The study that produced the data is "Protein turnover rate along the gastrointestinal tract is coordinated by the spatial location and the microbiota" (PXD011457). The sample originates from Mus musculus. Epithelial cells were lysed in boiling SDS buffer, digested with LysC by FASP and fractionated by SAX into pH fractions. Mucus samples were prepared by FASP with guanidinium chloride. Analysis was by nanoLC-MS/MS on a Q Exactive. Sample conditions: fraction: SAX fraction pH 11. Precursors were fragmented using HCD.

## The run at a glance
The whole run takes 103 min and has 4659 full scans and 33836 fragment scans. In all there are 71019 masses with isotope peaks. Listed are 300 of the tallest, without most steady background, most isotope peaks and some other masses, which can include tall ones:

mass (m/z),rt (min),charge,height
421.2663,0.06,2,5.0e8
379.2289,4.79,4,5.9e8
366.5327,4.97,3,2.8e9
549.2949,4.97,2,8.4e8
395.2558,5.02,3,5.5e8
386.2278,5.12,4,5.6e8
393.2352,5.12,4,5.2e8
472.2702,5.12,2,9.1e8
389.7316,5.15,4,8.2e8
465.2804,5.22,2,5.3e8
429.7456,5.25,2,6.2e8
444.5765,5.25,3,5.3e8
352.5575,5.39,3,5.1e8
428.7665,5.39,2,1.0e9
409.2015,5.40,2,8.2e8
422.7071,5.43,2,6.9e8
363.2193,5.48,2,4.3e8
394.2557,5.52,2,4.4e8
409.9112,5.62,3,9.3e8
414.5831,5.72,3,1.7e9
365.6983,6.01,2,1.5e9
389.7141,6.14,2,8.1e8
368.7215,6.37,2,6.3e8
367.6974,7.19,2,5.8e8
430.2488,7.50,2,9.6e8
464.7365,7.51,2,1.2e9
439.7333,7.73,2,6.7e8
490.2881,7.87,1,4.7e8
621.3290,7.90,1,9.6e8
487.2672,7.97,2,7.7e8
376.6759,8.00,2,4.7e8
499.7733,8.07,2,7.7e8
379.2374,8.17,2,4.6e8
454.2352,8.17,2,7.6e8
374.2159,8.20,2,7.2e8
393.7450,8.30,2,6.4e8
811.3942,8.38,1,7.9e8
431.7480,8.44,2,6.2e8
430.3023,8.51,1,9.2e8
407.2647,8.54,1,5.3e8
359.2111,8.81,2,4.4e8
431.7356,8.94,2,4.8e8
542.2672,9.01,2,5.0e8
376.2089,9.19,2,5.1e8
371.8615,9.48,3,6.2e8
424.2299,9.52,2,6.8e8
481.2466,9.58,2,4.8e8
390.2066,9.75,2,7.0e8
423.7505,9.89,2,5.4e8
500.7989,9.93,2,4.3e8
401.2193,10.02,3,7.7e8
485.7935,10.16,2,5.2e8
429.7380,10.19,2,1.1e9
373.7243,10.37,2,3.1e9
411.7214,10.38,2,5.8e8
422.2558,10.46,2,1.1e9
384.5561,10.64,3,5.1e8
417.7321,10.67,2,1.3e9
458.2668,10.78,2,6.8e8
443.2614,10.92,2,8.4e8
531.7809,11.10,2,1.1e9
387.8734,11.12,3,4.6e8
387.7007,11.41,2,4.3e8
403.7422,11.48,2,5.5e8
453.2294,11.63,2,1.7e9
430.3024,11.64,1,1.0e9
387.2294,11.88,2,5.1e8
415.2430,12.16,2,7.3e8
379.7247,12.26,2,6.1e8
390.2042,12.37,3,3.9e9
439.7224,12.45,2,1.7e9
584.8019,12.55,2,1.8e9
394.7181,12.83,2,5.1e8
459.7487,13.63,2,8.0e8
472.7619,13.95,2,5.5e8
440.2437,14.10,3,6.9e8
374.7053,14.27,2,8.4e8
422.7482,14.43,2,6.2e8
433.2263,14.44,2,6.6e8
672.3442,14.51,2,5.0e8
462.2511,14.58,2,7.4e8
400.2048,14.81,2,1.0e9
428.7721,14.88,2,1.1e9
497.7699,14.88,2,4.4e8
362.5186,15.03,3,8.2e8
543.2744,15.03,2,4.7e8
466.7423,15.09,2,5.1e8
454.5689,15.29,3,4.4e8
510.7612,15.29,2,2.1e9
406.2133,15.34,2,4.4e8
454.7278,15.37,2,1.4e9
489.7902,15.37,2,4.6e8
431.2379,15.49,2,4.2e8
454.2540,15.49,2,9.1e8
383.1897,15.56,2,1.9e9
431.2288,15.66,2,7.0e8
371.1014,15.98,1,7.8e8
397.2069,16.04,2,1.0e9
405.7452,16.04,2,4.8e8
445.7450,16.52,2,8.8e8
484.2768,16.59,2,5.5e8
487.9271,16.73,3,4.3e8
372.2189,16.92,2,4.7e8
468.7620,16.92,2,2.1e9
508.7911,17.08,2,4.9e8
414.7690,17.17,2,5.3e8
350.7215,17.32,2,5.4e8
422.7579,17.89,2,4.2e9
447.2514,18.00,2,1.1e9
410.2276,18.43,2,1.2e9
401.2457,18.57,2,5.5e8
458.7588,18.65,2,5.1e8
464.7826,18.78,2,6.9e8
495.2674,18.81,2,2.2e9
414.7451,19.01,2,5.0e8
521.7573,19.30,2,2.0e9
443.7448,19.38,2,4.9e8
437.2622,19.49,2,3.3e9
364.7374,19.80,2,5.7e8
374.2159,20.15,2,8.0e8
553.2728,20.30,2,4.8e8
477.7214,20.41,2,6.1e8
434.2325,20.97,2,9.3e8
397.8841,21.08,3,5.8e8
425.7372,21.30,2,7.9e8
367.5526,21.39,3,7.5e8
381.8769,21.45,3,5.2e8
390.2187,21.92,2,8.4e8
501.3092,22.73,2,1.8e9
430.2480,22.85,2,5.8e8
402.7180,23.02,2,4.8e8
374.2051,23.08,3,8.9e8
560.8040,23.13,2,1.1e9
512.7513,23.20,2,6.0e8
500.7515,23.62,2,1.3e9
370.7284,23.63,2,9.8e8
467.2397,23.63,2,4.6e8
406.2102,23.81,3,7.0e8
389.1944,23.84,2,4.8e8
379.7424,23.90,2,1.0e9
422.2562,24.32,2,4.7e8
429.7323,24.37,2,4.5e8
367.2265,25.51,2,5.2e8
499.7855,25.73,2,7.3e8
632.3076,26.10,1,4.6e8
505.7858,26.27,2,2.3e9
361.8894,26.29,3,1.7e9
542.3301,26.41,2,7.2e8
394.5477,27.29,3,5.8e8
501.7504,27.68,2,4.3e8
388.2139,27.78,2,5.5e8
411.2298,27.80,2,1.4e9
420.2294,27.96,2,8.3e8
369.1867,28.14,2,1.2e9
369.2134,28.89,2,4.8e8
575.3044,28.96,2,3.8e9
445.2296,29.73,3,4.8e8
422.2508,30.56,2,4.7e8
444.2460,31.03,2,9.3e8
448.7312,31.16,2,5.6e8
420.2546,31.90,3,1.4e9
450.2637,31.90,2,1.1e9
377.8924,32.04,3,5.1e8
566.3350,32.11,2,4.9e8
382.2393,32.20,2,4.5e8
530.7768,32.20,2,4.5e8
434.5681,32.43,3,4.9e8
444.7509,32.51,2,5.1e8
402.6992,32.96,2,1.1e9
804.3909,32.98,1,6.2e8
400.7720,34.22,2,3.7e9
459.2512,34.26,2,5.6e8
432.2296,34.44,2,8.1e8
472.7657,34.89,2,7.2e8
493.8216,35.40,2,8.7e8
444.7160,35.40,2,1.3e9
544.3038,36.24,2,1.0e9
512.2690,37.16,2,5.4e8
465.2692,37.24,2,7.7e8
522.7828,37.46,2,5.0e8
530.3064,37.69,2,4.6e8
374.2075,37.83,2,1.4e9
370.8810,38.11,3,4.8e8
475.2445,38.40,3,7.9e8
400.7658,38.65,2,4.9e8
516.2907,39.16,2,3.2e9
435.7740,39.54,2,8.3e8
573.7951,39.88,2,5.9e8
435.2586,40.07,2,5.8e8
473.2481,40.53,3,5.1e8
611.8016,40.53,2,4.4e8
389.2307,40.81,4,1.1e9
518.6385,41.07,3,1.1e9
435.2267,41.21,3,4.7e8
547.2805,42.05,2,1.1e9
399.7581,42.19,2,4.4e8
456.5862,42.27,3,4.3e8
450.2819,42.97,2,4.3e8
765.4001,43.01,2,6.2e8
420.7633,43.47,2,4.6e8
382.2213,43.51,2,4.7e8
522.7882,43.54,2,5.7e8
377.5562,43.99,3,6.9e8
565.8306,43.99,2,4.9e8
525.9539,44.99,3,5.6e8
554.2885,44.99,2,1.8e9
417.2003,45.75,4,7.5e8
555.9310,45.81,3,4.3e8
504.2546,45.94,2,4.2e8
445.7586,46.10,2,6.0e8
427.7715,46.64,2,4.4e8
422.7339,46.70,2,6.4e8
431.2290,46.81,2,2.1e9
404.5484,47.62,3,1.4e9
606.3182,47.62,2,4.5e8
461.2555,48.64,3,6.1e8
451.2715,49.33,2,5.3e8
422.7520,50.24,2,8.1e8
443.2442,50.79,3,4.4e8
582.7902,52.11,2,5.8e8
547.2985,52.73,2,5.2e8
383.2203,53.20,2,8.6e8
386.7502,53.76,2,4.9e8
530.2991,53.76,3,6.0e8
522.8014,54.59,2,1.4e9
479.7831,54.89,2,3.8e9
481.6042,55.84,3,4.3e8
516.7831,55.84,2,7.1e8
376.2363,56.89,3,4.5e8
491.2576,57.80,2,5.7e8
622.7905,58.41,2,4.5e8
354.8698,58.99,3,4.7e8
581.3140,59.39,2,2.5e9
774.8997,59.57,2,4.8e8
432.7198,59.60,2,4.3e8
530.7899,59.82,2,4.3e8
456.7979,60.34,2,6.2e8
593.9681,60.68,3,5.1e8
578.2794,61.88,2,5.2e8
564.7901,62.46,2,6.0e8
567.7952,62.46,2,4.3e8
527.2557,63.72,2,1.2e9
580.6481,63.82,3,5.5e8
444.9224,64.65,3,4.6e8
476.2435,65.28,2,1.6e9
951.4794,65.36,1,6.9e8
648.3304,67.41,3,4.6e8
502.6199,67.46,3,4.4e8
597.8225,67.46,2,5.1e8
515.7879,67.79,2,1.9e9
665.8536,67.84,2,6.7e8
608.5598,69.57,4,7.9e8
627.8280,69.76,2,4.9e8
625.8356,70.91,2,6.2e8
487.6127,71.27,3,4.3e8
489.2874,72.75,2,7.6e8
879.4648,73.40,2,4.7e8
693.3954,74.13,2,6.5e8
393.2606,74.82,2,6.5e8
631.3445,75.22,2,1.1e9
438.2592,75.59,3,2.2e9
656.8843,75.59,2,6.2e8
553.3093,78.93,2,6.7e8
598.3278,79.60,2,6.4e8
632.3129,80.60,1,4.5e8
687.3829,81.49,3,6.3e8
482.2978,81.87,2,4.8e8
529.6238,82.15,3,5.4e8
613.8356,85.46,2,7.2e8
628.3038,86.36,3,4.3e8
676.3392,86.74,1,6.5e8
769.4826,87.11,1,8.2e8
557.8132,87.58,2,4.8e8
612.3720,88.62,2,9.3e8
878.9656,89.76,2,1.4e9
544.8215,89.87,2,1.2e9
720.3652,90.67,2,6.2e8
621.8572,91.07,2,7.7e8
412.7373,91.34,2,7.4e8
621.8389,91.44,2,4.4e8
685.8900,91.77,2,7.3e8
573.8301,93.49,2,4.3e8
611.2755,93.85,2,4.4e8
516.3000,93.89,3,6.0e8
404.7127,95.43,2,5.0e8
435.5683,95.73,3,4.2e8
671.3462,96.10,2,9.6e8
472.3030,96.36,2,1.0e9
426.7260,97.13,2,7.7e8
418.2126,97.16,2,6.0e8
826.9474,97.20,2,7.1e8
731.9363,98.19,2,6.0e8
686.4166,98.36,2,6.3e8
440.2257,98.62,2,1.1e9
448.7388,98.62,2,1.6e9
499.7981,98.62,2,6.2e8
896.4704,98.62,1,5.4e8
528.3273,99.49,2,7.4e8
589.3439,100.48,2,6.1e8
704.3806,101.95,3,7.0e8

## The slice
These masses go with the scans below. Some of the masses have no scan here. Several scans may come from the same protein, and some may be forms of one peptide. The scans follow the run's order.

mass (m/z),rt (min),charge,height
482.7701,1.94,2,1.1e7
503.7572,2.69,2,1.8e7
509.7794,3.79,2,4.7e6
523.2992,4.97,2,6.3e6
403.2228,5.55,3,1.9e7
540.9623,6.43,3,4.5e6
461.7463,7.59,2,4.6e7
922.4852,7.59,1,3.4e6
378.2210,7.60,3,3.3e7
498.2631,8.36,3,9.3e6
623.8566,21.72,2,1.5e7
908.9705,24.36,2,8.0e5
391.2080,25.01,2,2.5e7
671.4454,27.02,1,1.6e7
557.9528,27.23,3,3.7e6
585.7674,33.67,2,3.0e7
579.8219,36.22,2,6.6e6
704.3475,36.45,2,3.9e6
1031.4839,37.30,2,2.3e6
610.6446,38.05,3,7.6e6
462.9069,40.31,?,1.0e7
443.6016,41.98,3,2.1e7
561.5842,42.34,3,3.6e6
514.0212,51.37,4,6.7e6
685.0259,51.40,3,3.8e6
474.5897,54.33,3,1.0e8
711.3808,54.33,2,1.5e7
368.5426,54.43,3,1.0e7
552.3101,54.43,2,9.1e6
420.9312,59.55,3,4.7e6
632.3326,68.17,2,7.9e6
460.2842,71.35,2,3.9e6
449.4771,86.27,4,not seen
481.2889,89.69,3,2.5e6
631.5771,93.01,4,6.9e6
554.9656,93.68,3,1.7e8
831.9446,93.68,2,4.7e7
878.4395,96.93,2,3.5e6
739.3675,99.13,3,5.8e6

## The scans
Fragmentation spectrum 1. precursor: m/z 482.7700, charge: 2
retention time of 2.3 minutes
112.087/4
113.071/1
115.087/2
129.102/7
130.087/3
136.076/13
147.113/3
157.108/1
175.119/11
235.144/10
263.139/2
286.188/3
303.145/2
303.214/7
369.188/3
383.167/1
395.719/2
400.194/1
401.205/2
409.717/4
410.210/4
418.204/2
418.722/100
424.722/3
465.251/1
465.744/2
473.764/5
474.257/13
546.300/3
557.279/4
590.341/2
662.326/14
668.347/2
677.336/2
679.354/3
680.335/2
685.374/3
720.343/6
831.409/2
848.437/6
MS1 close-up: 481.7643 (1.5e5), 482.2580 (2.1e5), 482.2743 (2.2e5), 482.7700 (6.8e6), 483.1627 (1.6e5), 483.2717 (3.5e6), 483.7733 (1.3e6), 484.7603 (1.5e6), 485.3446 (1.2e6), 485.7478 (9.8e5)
Proposed sequence: VYRQDRK (prob. 95%)
From: Sarcoplasmic/endoplasmic reticulum calcium ATPase 2 (Atp2a2, O55143)
Interpreted peaks:
immonium R-17 112.087
y1-18 129.102
y1-17 130.087
immonium Y 136.076
y1 147.113
a2 235.144
b2 263.139
y2-17 286.188
y2 303.214
internal RQD 400.194
b6-17(2+) 401.205
b6(2+) 409.717
y6-17(2+) 424.722
precursor-18(2+) 473.764
precursor-17(2+) 474.257
y4 546.300
b5 662.326
y5-17 685.374
y6-17 848.437

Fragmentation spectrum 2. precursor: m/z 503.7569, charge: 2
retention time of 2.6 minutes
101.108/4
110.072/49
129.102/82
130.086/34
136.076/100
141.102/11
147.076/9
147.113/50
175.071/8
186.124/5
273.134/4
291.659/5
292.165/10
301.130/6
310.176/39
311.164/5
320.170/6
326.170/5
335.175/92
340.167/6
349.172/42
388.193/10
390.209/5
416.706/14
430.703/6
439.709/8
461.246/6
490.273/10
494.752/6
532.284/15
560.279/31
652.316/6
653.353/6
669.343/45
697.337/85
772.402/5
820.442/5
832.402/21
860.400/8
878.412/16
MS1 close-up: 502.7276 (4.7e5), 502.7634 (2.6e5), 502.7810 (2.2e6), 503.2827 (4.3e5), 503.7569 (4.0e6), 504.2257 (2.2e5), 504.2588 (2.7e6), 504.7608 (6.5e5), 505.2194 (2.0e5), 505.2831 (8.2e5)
Proposed sequence: SSGRTAHYK (prob. 99%)
From: Isoform 2 of F-actin-capping protein subunit beta (Capzb, P47757-2) (or a close relative)
Interpreted peaks:
immonium K 101.108
immonium H 110.072
y1-18 129.102
y1-17 130.086
immonium Y 136.076
a2 147.076
y1 147.113
b2 175.071
internal HY-28 273.134
y2-18 292.165
internal HY 301.130
y2 310.176
b7-18(2+) 340.167
b7(2+) 349.172
b4 388.193
b8(2+) 430.703
precursor-18(2+) 494.752
a6 532.284
b6 560.279
a7 669.343
b7 697.337
a8 832.402
b8 860.400

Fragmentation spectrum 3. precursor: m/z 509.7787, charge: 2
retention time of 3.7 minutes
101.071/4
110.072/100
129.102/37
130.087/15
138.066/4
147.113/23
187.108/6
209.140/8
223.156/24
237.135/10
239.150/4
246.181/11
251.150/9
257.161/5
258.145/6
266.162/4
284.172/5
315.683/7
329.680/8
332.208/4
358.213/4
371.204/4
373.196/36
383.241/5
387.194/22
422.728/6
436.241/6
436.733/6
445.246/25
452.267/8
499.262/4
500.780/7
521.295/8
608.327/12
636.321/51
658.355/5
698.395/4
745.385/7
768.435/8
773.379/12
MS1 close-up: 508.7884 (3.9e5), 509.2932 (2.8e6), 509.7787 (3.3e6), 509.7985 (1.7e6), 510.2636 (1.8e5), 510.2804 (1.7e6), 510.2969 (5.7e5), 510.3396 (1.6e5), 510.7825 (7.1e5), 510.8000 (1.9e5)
Proposed sequence: DVRQHHVK (prob. 99%)
From: BOS complex subunit NCLN (Ncln, Q8VCM8)
Interpreted peaks:
immonium Q 101.071
immonium H 110.072
y1-18 129.102
y1-17 130.087
y1 147.113
a2 187.108
internal HV-28 209.140
internal HV 237.135
y2 246.181
b3 371.204
y3 383.241
b6(2+) 387.194
y7(2+) 452.267
b4 499.262
precursor-18(2+) 500.780
internal VRQH 521.295
a5 608.327
b5 636.321
a6 745.385
b6 773.379

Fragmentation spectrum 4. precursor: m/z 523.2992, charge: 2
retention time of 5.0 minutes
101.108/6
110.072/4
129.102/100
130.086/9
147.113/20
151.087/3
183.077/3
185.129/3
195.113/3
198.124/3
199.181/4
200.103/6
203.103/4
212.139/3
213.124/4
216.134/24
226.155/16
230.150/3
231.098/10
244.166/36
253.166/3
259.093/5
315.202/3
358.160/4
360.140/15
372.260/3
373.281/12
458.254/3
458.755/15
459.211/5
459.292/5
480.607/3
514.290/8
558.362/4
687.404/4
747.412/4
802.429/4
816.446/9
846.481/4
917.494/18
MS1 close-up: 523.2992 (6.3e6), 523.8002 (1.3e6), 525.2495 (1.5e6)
Proposed sequence: KTEEVSKPK (prob. 99%)
From: Calpastatin (Cast, P51125)
Interpreted peaks:
a1 101.108
y1-18 129.102
y1-17 130.086
y1 147.113
b2-18 212.139
b2-17 213.124
y2-18 226.155
b2 230.150
y2 244.166
internal VSK 315.202
internal EEV 358.160
internal TEE 360.140
y3 372.260
internal TEEV 459.211
y4 459.292
precursor-18(2+) 514.290
y5 558.362
y6 687.404
b7 802.429
y7 816.446
y8 917.494

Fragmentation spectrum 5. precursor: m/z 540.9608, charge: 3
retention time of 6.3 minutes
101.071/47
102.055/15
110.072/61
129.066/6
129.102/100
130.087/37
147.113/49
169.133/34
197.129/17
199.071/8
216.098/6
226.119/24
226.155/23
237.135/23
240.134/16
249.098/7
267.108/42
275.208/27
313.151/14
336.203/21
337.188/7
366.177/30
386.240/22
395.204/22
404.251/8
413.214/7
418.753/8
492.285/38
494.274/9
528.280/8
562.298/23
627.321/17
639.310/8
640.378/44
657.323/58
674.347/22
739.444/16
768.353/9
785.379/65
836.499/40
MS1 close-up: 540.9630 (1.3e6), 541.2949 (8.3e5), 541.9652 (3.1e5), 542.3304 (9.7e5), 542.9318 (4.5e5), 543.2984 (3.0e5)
Proposed sequence: KPQSSEQPVVHEKK (prob. 99%)
From: Calpastatin (Cast, P51125)
Interpreted peaks:
immonium Q 101.071
immonium E 102.055
immonium H 110.072
y1-18 129.102
y1-17 130.087
y1 147.113
internal PV-28 169.133
internal PV 197.129
internal QS 216.098
internal PQ 226.119
b2 226.155
internal VH 237.135
internal HE-18 249.098
internal HE 267.108
y2 275.208
internal PQS 313.151
b3-18 336.203
b3-17 337.188
internal VHE 366.177
y3-18 386.240
internal HEK 395.204
y3 404.251
y7(2+) 418.753
internal VHEK 494.274
b5 528.280
internal PVVHE 562.298
b6-18 639.310
y5 640.378
b6 657.323
y6 739.444
b7-17 768.353
b7 785.379
y7 836.499

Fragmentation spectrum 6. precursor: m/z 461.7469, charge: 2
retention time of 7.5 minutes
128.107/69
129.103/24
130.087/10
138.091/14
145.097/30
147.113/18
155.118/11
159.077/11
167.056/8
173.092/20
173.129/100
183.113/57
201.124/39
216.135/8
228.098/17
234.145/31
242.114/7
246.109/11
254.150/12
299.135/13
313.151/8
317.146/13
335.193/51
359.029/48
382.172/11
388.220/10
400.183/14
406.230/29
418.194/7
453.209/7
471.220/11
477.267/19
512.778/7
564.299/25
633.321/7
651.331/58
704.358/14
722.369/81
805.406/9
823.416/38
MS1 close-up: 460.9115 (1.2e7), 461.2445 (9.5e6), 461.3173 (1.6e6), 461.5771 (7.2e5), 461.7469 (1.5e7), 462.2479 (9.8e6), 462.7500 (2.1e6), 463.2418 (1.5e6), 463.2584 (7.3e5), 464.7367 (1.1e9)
Proposed sequence: VTASSAATSK (prob. 99%)
From: Calpastatin (Cast, P51125)
Interpreted peaks:
y1-18 129.103
y1-17 130.087
internal TA-28 145.097
y1 147.113
internal AS 159.077
internal TA 173.092
a2 173.129
b2-18 183.113
b2 201.124
y2-18 216.135
internal ASS-18 228.098
y2 234.145
internal ASS 246.109
b3-18 254.150
internal ASSA 317.146
y3 335.193
y4-18 388.220
y4 406.230
y5 477.267
y6 564.299
y7-18 633.321
y7 651.331
y8-18 704.358
y8 722.369
y9-18 805.406
y9 823.416

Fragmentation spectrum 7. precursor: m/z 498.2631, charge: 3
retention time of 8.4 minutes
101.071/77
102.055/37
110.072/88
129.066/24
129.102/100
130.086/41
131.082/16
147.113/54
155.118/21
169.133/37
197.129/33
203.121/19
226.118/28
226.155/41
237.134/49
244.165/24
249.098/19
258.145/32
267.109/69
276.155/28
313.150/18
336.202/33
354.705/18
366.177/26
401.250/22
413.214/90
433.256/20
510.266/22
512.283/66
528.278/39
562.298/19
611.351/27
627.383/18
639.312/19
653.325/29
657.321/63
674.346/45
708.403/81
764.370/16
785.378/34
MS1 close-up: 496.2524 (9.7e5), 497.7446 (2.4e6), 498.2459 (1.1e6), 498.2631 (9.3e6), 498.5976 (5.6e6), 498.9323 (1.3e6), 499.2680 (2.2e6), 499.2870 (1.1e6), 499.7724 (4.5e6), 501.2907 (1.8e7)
Compared with scan 5, the neutral mass is about 128.09 Da lighter. Recurring here: scan 5's b2, b5, b6, b7 and y1. Moved by the same mass, divided by the ion's charge: scan 5's y3 to 276.155 (y2 here), y5 to 512.283 (y4 here), y6 to 611.351 (y5 here), y7 to 708.403 (y6 here), y7(2+) to 354.705 (y6(2+) here).
Proposed sequence: KPQSSEQPVVHEK (prob. 99%)
From: Calpastatin (Cast, P51125)
Interpreted peaks:
immonium Q 101.071
immonium E 102.055
immonium H 110.072
y1-18 129.102
y1-17 130.086
y1 147.113
internal PV-28 169.133
internal PV 197.129
internal PQ 226.118
b2 226.155
internal VH 237.134
internal HE-18 249.098
y2-18 258.145
internal HE 267.109
y2 276.155
internal PQS 313.150
b3-18 336.202
y6(2+) 354.705
internal VHE 366.177
y3 413.214
internal PVVH 433.256
b5-18 510.266
y4 512.283
b5 528.278
internal PVVHE 562.298
y5 611.351
b6-18 639.312
b6 657.321
y6 708.403
b7 785.378

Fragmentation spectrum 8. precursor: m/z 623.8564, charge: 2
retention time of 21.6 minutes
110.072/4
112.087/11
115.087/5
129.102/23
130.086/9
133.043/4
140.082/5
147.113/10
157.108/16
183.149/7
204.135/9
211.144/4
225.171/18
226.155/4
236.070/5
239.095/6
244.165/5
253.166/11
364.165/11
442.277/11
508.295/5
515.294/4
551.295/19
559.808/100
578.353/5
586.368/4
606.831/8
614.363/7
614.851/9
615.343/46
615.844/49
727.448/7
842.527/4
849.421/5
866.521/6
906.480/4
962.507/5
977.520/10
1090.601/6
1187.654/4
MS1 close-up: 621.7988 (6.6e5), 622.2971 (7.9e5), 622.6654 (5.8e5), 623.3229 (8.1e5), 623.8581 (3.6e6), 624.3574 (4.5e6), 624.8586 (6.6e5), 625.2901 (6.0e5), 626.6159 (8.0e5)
Proposed sequence: RLASSVLRC[+57.0215]GK (prob. 99%)
From: Large ribosomal subunit protein eL19 (Rpl19, P84099)
Interpreted peaks:
immonium R-17 112.087
y1-18 129.102
y1-17 130.086
immonium C(cam) 133.043
y1 147.113
y2 204.135
b2-17 253.166
y3 364.165
b8(2+) 442.277
b5 515.294
a6 586.368
b6 614.363
precursor-18(2+) 614.851
precursor-17(2+) 615.343
precursor-17(2+)+i 615.844
b7 727.448
b8-17 866.521
y8 906.480
y9 977.520
y10 1090.601

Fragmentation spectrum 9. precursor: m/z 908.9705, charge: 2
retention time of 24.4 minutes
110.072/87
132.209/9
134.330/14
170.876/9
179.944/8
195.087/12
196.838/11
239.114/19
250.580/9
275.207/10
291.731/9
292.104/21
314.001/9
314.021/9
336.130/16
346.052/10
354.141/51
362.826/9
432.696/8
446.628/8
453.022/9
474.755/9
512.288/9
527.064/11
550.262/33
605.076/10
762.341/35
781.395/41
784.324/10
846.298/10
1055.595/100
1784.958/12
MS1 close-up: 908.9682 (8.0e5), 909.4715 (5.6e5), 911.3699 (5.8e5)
Proposed sequence: HTDPVPDPRAVNQDKK (prob. 90%)
From: Sarcoplasmic/endoplasmic reticulum calcium ATPase 2 (Atp2a2, O55143) (or a close relative)
Interpreted peaks:
immonium H 110.072
b2 239.114
y2 275.207
b3-18 336.130
b3 354.141
b5 550.262
b7 762.341
y14-17(2+) 781.395
y9 1055.595

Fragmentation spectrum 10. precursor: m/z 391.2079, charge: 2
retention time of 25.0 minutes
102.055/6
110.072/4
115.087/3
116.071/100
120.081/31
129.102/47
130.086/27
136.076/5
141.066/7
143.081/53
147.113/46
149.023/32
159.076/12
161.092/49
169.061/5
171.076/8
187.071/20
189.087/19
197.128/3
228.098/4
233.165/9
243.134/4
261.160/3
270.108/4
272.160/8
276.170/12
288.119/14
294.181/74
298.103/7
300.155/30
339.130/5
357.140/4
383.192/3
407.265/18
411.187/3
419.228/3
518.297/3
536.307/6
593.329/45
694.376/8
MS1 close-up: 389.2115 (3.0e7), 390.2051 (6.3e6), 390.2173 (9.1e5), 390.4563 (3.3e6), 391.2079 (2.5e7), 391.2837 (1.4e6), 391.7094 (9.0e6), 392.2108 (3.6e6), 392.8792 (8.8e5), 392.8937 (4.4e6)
Proposed sequence: STGEIFK (prob. 99%)
From: Calpastatin (Cast, P51125)
Interpreted peaks:
immonium E 102.055
immonium F 120.081
y1-18 129.102
y1-17 130.086
internal TG-18 141.066
y1 147.113
internal TG 159.076
a2 161.092
internal GE-18 169.061
b2-18 171.076
internal GE 187.071
b2 189.087
b3-18 228.098
internal IF-28 233.165
internal EI 243.134
internal IF 261.160
internal TGE-18 270.108
y2-18 276.170
internal TGE 288.119
y2 294.181
internal GEI 300.155
b4-18 357.140
y3 407.265
y4-18 518.297
y4 536.307
y5 593.329
y6 694.376

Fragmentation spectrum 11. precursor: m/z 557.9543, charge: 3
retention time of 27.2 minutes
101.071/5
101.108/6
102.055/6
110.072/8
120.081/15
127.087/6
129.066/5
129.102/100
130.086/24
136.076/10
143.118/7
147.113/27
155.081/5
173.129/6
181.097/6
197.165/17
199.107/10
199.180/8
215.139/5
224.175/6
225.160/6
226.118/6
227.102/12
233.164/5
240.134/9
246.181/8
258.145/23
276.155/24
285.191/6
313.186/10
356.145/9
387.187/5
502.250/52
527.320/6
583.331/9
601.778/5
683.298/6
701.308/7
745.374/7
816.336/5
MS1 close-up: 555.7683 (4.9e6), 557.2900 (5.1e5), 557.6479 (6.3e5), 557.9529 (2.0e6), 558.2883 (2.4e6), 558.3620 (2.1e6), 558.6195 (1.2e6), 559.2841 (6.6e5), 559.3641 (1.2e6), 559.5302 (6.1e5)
Proposed sequence: KLLDGPSTDKDPEEK (prob. 90%)
From: Transcription elongation factor A protein 1 (Tcea1, P10711)
Interpreted peaks:
a1 101.108
immonium E 102.055
y1-18 129.102
y1-17 130.086
y1 147.113
b2-18 224.175
b2-17 225.160
y2-18 258.145
y2 276.155
internal PEE 356.145
y3-18 387.187
y4 502.250
b5 527.320
y11(2+) 601.778
y6 745.374

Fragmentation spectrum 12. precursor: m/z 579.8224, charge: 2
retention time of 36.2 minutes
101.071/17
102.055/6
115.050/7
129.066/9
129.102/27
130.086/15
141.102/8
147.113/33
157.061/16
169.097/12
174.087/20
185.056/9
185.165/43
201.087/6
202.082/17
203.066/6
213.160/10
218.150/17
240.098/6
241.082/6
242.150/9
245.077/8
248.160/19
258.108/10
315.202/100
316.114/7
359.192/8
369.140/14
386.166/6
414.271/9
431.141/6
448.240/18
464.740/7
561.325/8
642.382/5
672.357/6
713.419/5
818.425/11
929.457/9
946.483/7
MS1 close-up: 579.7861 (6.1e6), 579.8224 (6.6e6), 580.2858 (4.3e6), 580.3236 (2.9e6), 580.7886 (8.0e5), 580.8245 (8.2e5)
Proposed sequence: VLQEQIAETK (prob. 99%)
From: GRIP and coiled-coil domain-containing protein 1 (Gcc1, Q9D4H2)
Interpreted peaks:
immonium Q 101.071
immonium E 102.055
y1-18 129.102
y1-17 130.086
y1 147.113
a2 185.165
b2 213.160
y2 248.160
y3-18 359.192
internal QEQ 386.166
y4 448.240
y8-18(2+) 464.740
y5 561.325
y6-17 672.357
y7 818.425
y8-17 929.457
y8 946.483
Likely also present: NSDEADLVPAK, 2+, precursor 579.79. Ions: b2 202.082, y2 218.150, y3 315.202, y4 414.271, y6 642.382, y7 713.419

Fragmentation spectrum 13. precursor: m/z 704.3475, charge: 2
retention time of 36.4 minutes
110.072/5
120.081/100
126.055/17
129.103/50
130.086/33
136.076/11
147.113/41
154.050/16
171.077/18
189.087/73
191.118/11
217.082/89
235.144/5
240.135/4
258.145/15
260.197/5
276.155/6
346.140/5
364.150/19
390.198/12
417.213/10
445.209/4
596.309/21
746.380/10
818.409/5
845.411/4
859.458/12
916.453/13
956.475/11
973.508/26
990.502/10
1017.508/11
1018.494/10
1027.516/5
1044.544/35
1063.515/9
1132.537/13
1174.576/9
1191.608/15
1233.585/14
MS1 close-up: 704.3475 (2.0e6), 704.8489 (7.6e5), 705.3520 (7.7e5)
Proposed sequence: SEFANLRAENEK (prob. 99%)
From: Coiled-coil domain-containing protein 90B, mitochondrial (Ccdc90b, Q8C3X2)
Interpreted peaks:
immonium F 120.081
y1-18 129.103
y1-17 130.086
y1 147.113
a2 189.087
b2 217.082
y2-18 258.145
y2 276.155
b3-18 346.140
b3 364.150
y3 390.198
y10(2+) 596.309
y6 746.380
b7 818.409
y7 859.458
y8-17 956.475
y8 973.508
a9 990.502
b9 1018.494
y9-17 1027.516
y9 1044.544
b10 1132.537
y10-17 1174.576
y10 1191.608

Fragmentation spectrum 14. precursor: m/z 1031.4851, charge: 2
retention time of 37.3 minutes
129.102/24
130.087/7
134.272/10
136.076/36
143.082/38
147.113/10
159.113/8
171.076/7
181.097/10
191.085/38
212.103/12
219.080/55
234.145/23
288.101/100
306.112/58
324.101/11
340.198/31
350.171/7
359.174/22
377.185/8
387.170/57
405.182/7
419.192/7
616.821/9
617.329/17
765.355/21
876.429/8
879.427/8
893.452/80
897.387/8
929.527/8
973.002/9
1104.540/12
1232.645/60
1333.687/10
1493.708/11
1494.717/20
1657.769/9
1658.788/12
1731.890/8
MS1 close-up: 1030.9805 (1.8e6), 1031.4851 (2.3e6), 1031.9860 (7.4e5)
Proposed sequence: SMSVYC[+57.0215]TPNKPSRTSMSK via the M+1 peak (prob. 99%)
From: Sarcoplasmic/endoplasmic reticulum calcium ATPase 2 (Atp2a2, O55143)
Interpreted peaks:
y1-18 129.102
y1-17 130.087
immonium Y 136.076
y1 147.113
a2 191.085
internal PN 212.103
b2 219.080
y2 234.145
b3-18 288.101
b3 306.112
internal YC[+57.0215] 324.101
internal PNK 340.198
internal SVY 350.171
a4 377.185
b4-18 387.170
b4 405.182
y11(2+) 616.821
y8-17 876.429
y8 893.452
y11 1232.645
y12 1333.687
y13 1493.708
y13+i 1494.717

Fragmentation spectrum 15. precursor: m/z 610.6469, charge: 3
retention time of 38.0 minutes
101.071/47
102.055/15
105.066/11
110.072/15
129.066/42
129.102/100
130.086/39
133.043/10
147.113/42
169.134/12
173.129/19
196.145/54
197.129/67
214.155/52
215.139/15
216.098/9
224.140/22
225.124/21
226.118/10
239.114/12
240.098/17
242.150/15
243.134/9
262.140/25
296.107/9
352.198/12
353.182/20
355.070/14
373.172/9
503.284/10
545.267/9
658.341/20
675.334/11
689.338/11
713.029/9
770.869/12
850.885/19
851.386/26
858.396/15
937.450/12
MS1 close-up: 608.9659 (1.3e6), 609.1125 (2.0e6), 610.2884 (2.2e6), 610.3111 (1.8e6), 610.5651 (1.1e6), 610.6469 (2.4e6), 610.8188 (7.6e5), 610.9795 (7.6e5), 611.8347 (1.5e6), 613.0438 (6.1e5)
Proposed sequence: unassigned

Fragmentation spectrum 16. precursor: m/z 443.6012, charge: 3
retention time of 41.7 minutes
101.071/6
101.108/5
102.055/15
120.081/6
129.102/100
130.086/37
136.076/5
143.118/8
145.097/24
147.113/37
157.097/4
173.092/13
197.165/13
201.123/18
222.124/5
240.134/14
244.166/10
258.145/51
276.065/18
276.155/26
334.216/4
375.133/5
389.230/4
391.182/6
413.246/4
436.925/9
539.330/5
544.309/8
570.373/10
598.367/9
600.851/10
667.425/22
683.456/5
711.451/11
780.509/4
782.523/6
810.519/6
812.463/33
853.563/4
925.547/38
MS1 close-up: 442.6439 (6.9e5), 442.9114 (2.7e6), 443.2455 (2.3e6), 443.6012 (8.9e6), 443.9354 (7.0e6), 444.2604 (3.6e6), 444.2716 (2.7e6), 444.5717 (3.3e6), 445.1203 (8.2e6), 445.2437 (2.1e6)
Proposed sequence: KLGIRSALVDEK (prob. 90%)
From: Glutaredoxin-related protein 5, mitochondrial (Glrx5, Q80Y14)
Interpreted peaks:
a1 101.108
immonium E 102.055
y1-18 129.102
y1-17 130.086
y1 147.113
y2-18 258.145
y2 276.155
y3 391.182
y10(2+) 544.309
y11(2+) 600.851

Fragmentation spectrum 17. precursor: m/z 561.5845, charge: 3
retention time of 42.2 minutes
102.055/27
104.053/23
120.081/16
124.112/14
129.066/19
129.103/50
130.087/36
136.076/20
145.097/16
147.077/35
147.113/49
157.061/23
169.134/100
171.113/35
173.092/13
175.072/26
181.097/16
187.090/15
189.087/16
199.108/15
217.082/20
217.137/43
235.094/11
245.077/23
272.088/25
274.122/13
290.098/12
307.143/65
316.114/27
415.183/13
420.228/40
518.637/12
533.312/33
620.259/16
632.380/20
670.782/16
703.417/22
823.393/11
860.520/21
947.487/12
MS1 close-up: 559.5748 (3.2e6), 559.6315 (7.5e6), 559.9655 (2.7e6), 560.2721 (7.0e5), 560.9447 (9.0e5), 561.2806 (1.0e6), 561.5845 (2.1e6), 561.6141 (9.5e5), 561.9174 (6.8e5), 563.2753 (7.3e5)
Proposed sequence: LMPTADDDMARSC[+57.0215]AK via the M+1 peak (prob. 90%)
From: Ubiquitin carboxyl-terminal hydrolase 24 (Usp24, B1AY13)
Interpreted peaks:
immonium M 104.053
y1-18 129.103
y1-17 130.087
y1 147.113
a2 217.137
y11(2+) 620.259
y12(2+) 670.782
y7 823.393

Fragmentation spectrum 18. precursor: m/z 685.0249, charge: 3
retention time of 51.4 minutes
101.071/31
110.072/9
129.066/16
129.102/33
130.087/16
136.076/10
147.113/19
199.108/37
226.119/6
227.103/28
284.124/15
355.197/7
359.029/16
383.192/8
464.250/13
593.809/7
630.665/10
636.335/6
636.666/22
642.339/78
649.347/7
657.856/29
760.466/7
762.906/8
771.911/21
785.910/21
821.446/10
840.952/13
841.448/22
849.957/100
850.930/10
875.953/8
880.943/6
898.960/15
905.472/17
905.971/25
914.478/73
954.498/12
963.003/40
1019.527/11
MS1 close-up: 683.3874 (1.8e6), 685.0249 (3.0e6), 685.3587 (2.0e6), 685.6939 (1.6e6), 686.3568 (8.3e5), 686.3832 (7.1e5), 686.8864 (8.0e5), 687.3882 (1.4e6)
Proposed sequence: GAPEGVIDRC[+57.0215]THIRVGSTK (prob. 90%)
From: Sarcoplasmic/endoplasmic reticulum calcium ATPase 2 (Atp2a2, O55143)
Interpreted peaks:
a2 101.071
immonium H 110.072
b2 129.066
y1-18 129.102
y1-17 130.087
y1 147.113
internal PE-28 199.108
b3 226.119
internal PE 227.103
internal PEG 284.124
internal PEGV 383.192
y17(3+) 642.339
y11-17(2+) 649.347
y11(2+) 657.856
y7 760.466
y13-18(2+) 762.906
y13(2+) 771.911
y14(2+) 821.446
y15-18(2+) 840.952
y15-17(2+) 841.448
y15(2+) 849.957
b16-18(2+) 850.930
y16-18(2+) 905.472
y16-17(2+) 905.971
y16(2+) 914.478
y17-17(2+) 954.498
y17(2+) 963.003

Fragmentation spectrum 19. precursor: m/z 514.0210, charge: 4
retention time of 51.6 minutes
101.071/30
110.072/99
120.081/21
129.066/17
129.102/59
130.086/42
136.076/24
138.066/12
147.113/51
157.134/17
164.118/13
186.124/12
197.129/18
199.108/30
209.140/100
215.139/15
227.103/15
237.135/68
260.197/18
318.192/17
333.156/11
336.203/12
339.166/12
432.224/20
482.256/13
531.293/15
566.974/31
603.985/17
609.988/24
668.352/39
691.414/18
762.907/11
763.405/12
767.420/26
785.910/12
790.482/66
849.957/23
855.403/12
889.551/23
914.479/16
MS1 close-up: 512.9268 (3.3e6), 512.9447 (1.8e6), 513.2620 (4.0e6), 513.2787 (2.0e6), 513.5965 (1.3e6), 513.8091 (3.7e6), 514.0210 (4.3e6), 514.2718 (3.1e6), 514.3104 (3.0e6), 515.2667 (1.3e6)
Same neutral mass as scan 18, in a different charge state and at about the same time. The peaks in common include scan 18's b2, y1, y15(2+) and y16(2+).
Proposed sequence: GAPEGVIDRC[+57.0215]THIRVGSTK (prob. 60%); alternatively other (prob. 40%)
From: Sarcoplasmic/endoplasmic reticulum calcium ATPase 2 (Atp2a2, O55143), if the peptide is right
Interpreted peaks:
a2 101.071
immonium H 110.072
b2 129.066
y1-18 129.102
y1-17 130.086
y1 147.113
y15(3+) 566.974
y16(3+) 609.988
y13-18(2+) 762.907
y13-17(2+) 763.405
y15(2+) 849.957
y16(2+) 914.479

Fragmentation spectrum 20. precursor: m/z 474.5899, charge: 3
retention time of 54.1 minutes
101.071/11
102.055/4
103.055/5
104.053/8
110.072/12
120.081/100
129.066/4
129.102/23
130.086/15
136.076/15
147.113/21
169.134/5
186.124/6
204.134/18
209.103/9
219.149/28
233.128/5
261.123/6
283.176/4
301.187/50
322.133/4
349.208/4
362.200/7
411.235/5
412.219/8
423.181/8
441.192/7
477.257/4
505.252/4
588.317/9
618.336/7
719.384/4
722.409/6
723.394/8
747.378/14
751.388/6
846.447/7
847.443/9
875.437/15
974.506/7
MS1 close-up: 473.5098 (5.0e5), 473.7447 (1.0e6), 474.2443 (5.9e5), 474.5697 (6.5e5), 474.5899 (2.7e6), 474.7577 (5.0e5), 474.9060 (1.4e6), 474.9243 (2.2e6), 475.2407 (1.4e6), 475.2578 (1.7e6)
Proposed sequence: FVARNYLEQPGK (prob. 90%)
From: Sarcoplasmic/endoplasmic reticulum calcium ATPase 2 (Atp2a2, O55143)
Interpreted peaks:
immonium Q 101.071
immonium E 102.055
immonium F 120.081
y1-18 129.102
y1-17 130.086
immonium Y 136.076
y1 147.113
y2-18 186.124
y2 204.134
a2 219.149
y3-18 283.176
y3 301.187
y4-18 411.235
y4-17 412.219
internal ARNY 505.252
a6 723.394
b6 751.388
b7-17 847.443

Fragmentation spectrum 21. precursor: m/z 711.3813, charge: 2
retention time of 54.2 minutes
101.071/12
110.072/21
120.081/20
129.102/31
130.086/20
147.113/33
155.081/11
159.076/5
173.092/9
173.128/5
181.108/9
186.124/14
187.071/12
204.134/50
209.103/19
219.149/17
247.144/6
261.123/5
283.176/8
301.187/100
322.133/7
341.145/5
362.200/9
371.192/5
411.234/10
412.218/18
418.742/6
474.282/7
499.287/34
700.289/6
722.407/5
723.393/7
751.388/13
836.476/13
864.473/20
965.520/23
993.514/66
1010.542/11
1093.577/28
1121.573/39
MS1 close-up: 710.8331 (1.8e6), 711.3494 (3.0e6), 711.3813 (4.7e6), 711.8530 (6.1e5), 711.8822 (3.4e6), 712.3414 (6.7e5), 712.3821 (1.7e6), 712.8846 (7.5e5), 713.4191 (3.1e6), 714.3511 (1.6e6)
Same neutral mass as scan 20, at another charge and at about the same time. Shared peaks include scan 20's b6, y1, y2 and y3.
Proposed sequence: FVARNYLEQPGK (prob. 99%)
From: Sarcoplasmic/endoplasmic reticulum calcium ATPase 2 (Atp2a2, O55143)
Interpreted peaks:
immonium Q 101.071
immonium F 120.081
y1-18 129.102
y1-17 130.086
y1 147.113
internal PG 155.081
y2-18 186.124
y2 204.134
a2 219.149
b2 247.144
y3-18 283.176
y3 301.187
internal LEQ 371.192
y4-18 411.234
y4-17 412.218
b4 474.282
a6 723.393
b6 751.388
a7 836.476
b7 864.473
a8 965.520
b8 993.514
a9 1093.577
b9 1121.573

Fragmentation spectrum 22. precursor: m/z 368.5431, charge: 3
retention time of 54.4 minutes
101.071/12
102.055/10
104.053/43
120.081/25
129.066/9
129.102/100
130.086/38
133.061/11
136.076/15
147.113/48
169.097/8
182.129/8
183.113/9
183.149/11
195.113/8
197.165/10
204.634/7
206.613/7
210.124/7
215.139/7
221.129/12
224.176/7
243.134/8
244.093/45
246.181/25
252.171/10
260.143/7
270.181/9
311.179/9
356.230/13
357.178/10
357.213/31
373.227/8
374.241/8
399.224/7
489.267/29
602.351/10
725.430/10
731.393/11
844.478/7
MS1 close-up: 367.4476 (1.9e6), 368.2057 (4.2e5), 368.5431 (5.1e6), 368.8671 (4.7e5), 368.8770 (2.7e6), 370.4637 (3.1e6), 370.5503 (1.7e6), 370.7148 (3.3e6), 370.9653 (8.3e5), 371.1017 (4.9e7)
Proposed sequence: MKIELDQVK (prob. 99%)
From: Coiled-coil domain-containing protein 90B, mitochondrial (Ccdc90b, Q8C3X2)
Interpreted peaks:
immonium Q 101.071
immonium E 102.055
immonium M 104.053
y1-18 129.102
y1-17 130.086
y1 147.113
internal IE-28 215.139
internal IE 243.134
internal DQ 244.093
y2 246.181
b2 260.143
y3-18 356.230
b6-17(2+) 357.178
y3-17 357.213
b3 373.227
y3 374.241
y4 489.267
y5 602.351
y6 731.393
y7 844.478

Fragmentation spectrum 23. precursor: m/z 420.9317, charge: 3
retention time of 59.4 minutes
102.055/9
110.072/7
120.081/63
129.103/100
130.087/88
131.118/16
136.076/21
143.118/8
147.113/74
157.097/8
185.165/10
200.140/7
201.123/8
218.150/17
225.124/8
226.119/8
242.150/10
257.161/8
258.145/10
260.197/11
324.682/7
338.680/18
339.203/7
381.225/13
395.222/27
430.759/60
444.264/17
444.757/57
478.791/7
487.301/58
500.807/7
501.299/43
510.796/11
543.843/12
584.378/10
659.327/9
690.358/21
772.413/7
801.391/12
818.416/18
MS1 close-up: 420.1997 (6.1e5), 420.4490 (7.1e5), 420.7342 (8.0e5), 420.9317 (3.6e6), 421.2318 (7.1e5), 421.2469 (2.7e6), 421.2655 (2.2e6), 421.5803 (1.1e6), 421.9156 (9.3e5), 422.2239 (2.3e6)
Proposed sequence: RAYRELVLLK (prob. 99%)
From: Mitogen-activated protein kinase 9 (Mapk9, Q9WTU6)
Interpreted peaks:
immonium E 102.055
y1-18 129.103
y1-17 130.087
immonium Y 136.076
y1 147.113
y2 260.197
b5(2+) 338.680
b6(2+) 395.222
b7(2+) 444.757
b8(2+) 501.299
y9-18(2+) 543.843
b5-17 659.327
b6-17 772.413

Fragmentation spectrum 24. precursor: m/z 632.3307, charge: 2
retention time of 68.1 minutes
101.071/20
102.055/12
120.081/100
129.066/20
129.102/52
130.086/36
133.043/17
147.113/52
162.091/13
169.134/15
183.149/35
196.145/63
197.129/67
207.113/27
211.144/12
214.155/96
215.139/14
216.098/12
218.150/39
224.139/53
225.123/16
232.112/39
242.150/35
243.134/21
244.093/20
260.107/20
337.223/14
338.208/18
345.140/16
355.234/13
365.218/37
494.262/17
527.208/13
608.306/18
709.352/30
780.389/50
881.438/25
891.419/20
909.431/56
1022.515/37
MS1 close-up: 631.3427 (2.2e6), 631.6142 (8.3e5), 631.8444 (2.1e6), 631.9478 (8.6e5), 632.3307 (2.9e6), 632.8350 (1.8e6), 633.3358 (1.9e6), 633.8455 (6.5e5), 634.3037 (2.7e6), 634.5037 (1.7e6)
Proposed sequence: QLIEATNEFAK (prob. 99%)
From: Coiled-coil domain-containing protein 90B, mitochondrial (Ccdc90b, Q8C3X2)
Interpreted peaks:
a1 101.071
immonium E 102.055
immonium F 120.081
y1-18 129.102
y1-17 130.086
y1 147.113
a2 214.155
internal IE-28 215.139
internal TN 216.098
y2 218.150
b2-18 224.139
b2-17 225.123
b2 242.150
internal IE 243.134
internal NE 244.093
b3-18 337.223
b3-17 338.208
internal TNE 345.140
b3 355.234
y3 365.218
y4 494.262
y5 608.306
y6 709.352
y7 780.389
b8-18 881.438
y8-18 891.419
y8 909.431
y9 1022.515

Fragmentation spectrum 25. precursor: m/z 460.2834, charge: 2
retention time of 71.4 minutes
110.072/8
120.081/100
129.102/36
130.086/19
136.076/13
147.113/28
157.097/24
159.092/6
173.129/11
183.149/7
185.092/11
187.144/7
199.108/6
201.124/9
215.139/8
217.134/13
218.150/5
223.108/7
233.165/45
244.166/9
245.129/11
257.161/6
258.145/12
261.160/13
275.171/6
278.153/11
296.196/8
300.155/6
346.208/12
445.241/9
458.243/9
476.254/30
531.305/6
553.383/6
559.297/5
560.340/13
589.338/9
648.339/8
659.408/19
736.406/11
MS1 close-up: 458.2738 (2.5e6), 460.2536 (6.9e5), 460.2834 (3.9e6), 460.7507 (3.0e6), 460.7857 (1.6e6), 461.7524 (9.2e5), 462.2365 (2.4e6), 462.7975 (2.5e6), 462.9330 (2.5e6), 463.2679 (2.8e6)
Proposed sequence: FLVTLAQK (prob. 90%)
From: Ubiquitin carboxyl-terminal hydrolase 24 (Usp24, B1AY13)
Interpreted peaks:
immonium F 120.081
y1-18 129.102
y1-17 130.086
y1 147.113
internal VT-28 173.129
internal TL-28 187.144
internal VT 201.124
internal TL 215.139
a2 233.165
y2-18 257.161
y2-17 258.145
b2 261.160
y2 275.171
y3 346.208
y5 560.340
y6 659.408
Likely also present: SPFLPTMK, 2+, precursor 460.75. Ions: b2 185.092, y2 278.153, b4 445.241, y4 476.254, y5 589.338, y6 736.406

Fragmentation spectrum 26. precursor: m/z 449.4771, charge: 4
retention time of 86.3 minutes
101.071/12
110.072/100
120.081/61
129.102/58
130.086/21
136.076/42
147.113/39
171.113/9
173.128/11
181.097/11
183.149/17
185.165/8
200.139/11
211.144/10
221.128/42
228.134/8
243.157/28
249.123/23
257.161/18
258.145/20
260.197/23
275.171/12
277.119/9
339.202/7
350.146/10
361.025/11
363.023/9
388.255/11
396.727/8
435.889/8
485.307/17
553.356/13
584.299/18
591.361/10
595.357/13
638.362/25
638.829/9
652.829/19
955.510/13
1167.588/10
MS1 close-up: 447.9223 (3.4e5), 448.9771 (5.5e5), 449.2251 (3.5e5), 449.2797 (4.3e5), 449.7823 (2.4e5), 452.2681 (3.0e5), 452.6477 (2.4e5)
Proposed sequence: TFFENVNLC[+57.0215]DHRLK via the M+2 peak (prob. 85%); alternatively KTHC[+57.0215]WMGVFYPQLK (prob. 10%)
The fragments do not clearly separate these candidates.
From: Ubiquitin carboxyl-terminal hydrolase 24 (Usp24, B1AY13)
Interpreted peaks, taking the likeliest candidate:
immonium H 110.072
immonium F 120.081
y1-18 129.102
y1-17 130.086
y1 147.113
y3-17(2+) 200.139
a2 221.128
internal NL 228.134
b2 249.123
y2 260.197
internal FE 277.119
y4 553.356

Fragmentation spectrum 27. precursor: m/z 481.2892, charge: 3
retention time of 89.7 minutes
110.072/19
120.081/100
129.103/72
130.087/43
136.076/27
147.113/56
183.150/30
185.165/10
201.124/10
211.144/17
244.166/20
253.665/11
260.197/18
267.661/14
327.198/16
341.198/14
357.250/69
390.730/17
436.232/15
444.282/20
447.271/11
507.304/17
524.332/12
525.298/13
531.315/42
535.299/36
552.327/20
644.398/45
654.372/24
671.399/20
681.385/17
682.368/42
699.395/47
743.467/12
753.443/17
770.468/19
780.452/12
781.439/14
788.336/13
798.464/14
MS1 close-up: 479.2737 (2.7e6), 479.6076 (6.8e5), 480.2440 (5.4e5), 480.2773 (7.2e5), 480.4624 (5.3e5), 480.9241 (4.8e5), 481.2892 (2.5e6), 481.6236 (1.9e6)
Proposed sequence: QPRAVFVLSSPLK (prob. 99%)
From: Sec1 family domain-containing protein 2 (Scfd2, Q8BTY8)
Interpreted peaks:
immonium F 120.081
y1-18 129.103
y1-17 130.087
y1 147.113
internal PL-28 183.150
internal LS 201.124
internal PL 211.144
y2 260.197
b5-18(2+) 267.661
b6-18(2+) 341.198
y3 357.250
b7-18(2+) 390.730
b4-17 436.232
y4 444.282
b8-18(2+) 447.271
a5 524.332
y5 531.315
b5-17 535.299
b5 552.327
y6 644.398
a6 671.399
b6-18 681.385
b6-17 682.368
b6 699.395
y7 743.467
a7 770.468
b7-18 780.452
b7-17 781.439
b7 798.464

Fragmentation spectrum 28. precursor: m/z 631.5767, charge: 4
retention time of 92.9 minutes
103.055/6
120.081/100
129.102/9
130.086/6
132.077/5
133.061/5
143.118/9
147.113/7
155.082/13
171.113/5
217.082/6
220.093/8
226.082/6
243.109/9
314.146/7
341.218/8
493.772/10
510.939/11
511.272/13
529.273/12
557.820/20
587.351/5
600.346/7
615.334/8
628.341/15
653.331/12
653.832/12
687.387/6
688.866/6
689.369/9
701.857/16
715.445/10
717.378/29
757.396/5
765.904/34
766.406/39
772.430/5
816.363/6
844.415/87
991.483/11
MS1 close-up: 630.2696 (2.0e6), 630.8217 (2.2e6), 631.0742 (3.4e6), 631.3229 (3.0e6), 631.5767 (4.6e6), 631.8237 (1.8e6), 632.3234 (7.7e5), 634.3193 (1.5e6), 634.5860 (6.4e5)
Proposed sequence: not identified

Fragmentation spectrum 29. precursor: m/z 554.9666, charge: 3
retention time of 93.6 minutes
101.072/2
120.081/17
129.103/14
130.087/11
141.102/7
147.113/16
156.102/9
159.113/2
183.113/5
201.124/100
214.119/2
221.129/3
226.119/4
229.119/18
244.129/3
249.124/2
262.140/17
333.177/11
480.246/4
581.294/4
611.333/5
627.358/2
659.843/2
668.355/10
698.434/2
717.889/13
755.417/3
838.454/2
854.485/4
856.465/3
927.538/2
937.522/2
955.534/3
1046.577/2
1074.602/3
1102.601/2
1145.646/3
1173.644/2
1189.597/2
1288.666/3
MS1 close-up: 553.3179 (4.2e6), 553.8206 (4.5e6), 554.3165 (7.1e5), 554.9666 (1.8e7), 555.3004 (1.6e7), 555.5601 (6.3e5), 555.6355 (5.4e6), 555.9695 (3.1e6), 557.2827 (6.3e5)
Proposed sequence: DIVNGLRSVQTFADK (prob. 99%)
From: Isoform 2 of F-actin-capping protein subunit beta (Capzb, P47757-2) (or a close relative)
Interpreted peaks:
immonium Q 101.072
immonium F 120.081
y1-18 129.103
y1-17 130.087
y1 147.113
a2 201.124
internal VN 214.119
internal TF-28 221.129
b2 229.119
y2-18 244.129
internal TF 249.124
y2 262.140
y3 333.177
y4 480.246
y5 581.294
y11(2+) 611.333
y12-17(2+) 659.843
y12(2+) 668.355
y13(2+) 717.889

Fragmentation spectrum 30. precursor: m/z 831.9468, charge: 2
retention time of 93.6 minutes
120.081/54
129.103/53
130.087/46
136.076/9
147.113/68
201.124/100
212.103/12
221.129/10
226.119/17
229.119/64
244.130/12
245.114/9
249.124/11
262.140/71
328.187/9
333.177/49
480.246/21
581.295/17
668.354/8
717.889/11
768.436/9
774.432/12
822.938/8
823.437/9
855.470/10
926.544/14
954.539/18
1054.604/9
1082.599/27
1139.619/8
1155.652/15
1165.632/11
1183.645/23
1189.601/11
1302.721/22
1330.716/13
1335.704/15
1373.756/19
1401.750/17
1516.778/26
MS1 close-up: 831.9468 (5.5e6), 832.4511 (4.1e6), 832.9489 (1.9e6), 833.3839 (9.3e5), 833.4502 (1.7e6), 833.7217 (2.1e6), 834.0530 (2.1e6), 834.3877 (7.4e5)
The same neutral mass as scan 29, in a different charge state and at about the same time. Shared peaks include scan 29's b2, y1, y2, y3, y4, y5, y12(2+) and y13(2+).
Proposed sequence: DIVNGLRSVQTFADK (prob. 99%)
From: Isoform 2 of F-actin-capping protein subunit beta (Capzb, P47757-2) (or a close relative)
Interpreted peaks:
immonium F 120.081
y1-18 129.103
y1-17 130.087
y1 147.113
a2 201.124
internal TF-28 221.129
b2 229.119
y2-18 244.130
y2-17 245.114
internal TF 249.124
y2 262.140
b3 328.187
y3 333.177
y4 480.246
y5 581.295
y12(2+) 668.354
y13(2+) 717.889
b7 768.436
y14(2+) 774.432
precursor-18(2+) 822.938
precursor-17(2+) 823.437
b8 855.470
a9 926.544
b9 954.539
a10 1054.604
b10 1082.599
a11 1155.652
b11-18 1165.632
b11 1183.645
a12 1302.721
b12 1330.716
y12 1335.704
a13 1373.756
b13 1401.750
b14 1516.778

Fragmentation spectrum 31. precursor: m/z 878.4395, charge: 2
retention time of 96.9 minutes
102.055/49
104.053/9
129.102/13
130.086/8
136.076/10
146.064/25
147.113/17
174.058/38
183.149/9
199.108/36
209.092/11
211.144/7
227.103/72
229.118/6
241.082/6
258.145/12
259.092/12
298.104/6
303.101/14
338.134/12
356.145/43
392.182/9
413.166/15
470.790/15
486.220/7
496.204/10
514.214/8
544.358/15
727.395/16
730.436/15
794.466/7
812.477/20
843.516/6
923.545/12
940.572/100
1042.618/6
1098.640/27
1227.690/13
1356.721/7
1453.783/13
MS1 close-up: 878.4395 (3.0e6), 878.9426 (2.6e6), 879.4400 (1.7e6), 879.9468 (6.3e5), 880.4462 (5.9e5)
Proposed sequence: [+42.0106]-MEPEEGTPLWRLQK (prob. 99%)
From: COMM domain-containing protein 8 (Commd8, Q9CZG3)
Interpreted peaks:
immonium E 102.055
immonium M 104.053
y1-18 129.102
y1-17 130.086
a1 146.064
y1 147.113
b1 174.058
internal PL-28 183.149
internal TP 199.108
internal EP-18 209.092
internal PL 211.144
internal EP 227.103
internal EE-18 241.082
y2-17 258.145
internal EE 259.092
b2 303.101
internal EPE-18 338.134
internal EPE 356.145
internal PEEG 413.166
y7(2+) 470.790
internal PEEGT 514.214
y4 544.358
y12(2+) 727.395
y5 730.436
internal PLWRLQ 794.466
y6 843.516
y7-17 923.545
y7 940.572
y9 1098.640
y10 1227.690
y11 1356.721
y12 1453.783

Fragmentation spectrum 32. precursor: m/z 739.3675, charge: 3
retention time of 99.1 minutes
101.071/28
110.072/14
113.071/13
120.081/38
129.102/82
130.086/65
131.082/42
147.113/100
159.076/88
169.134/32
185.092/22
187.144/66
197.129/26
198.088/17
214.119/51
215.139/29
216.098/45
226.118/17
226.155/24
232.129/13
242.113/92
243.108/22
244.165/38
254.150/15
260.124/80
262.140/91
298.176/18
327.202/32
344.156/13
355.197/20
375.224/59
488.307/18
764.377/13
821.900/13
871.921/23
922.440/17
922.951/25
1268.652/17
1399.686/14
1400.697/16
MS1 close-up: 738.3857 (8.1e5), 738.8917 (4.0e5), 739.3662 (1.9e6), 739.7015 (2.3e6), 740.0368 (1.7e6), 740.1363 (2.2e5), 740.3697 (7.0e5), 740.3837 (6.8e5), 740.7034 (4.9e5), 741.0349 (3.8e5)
Proposed sequence: TGTLTTNQMSVC[+57.0215]RMFILDK (prob. 99%)
From: Sarcoplasmic/endoplasmic reticulum calcium ATPase 2 (Atp2a2, O55143)
Interpreted peaks:
immonium Q 101.071
immonium F 120.081
y1-18 129.102
y1-17 130.086
a2 131.082
y1 147.113
b2 159.076
internal TL-28 187.144
internal TL-18 197.129
internal TN-18 198.088
internal TL 215.139
internal TN 216.098
a3 232.129
b3-18 242.113
internal NQ 243.108
b3 260.124
y2 262.140
internal TNQ 344.156
b4-18 355.197
y3 375.224
y4 488.307
y12(2+) 764.377
y14(2+) 871.921
y15(2+) 922.440
y10 1268.652
y11 1399.686
y11+i 1400.697

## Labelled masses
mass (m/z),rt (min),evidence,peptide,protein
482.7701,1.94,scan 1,VYRQDRK,Atp2a2
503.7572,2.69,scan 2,SSGRTAHYK,Capzb (or a close relative)
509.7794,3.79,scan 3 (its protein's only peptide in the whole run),DVRQHHVK,Ncln (rests on one peptide)
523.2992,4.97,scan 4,KTEEVSKPK,Cast
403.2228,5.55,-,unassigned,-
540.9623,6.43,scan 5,KPQSSEQPVVHEKK,Cast
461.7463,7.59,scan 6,VTASSAATSK,Cast
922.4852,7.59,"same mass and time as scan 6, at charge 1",VTASSAATSK,Cast
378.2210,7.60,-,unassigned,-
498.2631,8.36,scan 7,KPQSSEQPVVHEK,Cast
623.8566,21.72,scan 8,RLASSVLRC[+57.0215]GK,Rpl19
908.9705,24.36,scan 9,HTDPVPDPRAVNQDKK,Atp2a2 (or a close relative)
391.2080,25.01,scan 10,STGEIFK,Cast
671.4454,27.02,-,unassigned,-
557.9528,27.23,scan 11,KLLDGPSTDKDPEEK,Tcea1
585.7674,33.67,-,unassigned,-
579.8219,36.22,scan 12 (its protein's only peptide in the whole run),VLQEQIAETK,Gcc1 (rests on one peptide)
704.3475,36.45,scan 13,SEFANLRAENEK,Ccdc90b
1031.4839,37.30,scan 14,SMSVYC[+57.0215]TPNKPSRTSMSK via the M+1 peak,Atp2a2
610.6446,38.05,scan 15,unassigned,-
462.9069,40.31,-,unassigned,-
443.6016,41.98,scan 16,KLGIRSALVDEK,Glrx5
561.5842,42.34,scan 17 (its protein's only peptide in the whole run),LMPTADDDMARSC[+57.0215]AK via the M+1 peak,Usp24 (rests on one peptide)
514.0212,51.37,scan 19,GAPEGVIDRC[+57.0215]THIRVGSTK (uncertain),"Atp2a2, if the peptide is right"
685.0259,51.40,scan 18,GAPEGVIDRC[+57.0215]THIRVGSTK,Atp2a2
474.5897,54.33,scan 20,FVARNYLEQPGK,Atp2a2
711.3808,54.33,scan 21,FVARNYLEQPGK,Atp2a2
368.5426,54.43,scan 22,MKIELDQVK,Ccdc90b
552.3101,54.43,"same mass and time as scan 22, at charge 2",MKIELDQVK,Ccdc90b
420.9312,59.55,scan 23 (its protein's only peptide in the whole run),RAYRELVLLK,Mapk9 (rests on one peptide)
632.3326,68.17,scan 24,QLIEATNEFAK,Ccdc90b
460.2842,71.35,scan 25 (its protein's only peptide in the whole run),FLVTLAQK,Usp24 (rests on one peptide)
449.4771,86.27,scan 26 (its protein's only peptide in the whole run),TFFENVNLC[+57.0215]DHRLK via the M+2 peak,Usp24 (rests on one peptide)
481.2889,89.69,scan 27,QPRAVFVLSSPLK,Scfd2
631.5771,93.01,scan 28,unassigned,-
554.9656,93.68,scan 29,DIVNGLRSVQTFADK,Capzb (or a close relative)
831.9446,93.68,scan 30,DIVNGLRSVQTFADK,Capzb (or a close relative)
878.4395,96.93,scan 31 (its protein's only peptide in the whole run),[+42.0106]-MEPEEGTPLWRLQK,Commd8 (rests on one peptide)
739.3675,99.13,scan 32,TGTLTTNQMSVC[+57.0215]RMFILDK,Atp2a2

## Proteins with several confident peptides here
- Scans 1, 9, 14, 18, 20, 21 and 32: 6 peptides of Sarcoplasmic/endoplasmic reticulum calcium ATPase 2 (Atp2a2, O55143). These scans cover residues 129-135, 190-205, 353-371, 493-510, 515-533 and 985-996 of its 1044 residues. 1 of the peptides could also come from a close relative. Scan 19 may belong here too.
- Scans 2, 29 and 30: 2 peptides of Isoform 2 of F-actin-capping protein subunit beta (Capzb, P47757-2). These scans cover residues 160-168 and 238-252 of its 272 residues. Each could also come from a close relative.
- Scans 4, 5, 6, 7 and 10: 5 peptides of Calpastatin (Cast, P51125). These scans cover residues 71-80, 117-130, 335-341 and 772-780 of its 788 residues.
- Scans 13, 22 and 24: 3 peptides of Coiled-coil domain-containing protein 90B, mitochondrial (Ccdc90b, Q8C3X2). These scans cover residues 132-152 and 187-197 of its 256 residues.
- Scans 17, 25 and 26: 3 peptides of Ubiquitin carboxyl-terminal hydrolase 24 (Usp24, B1AY13). These scans cover residues 791-804, 1182-1196 and 2499-2506 of its 2617 residues.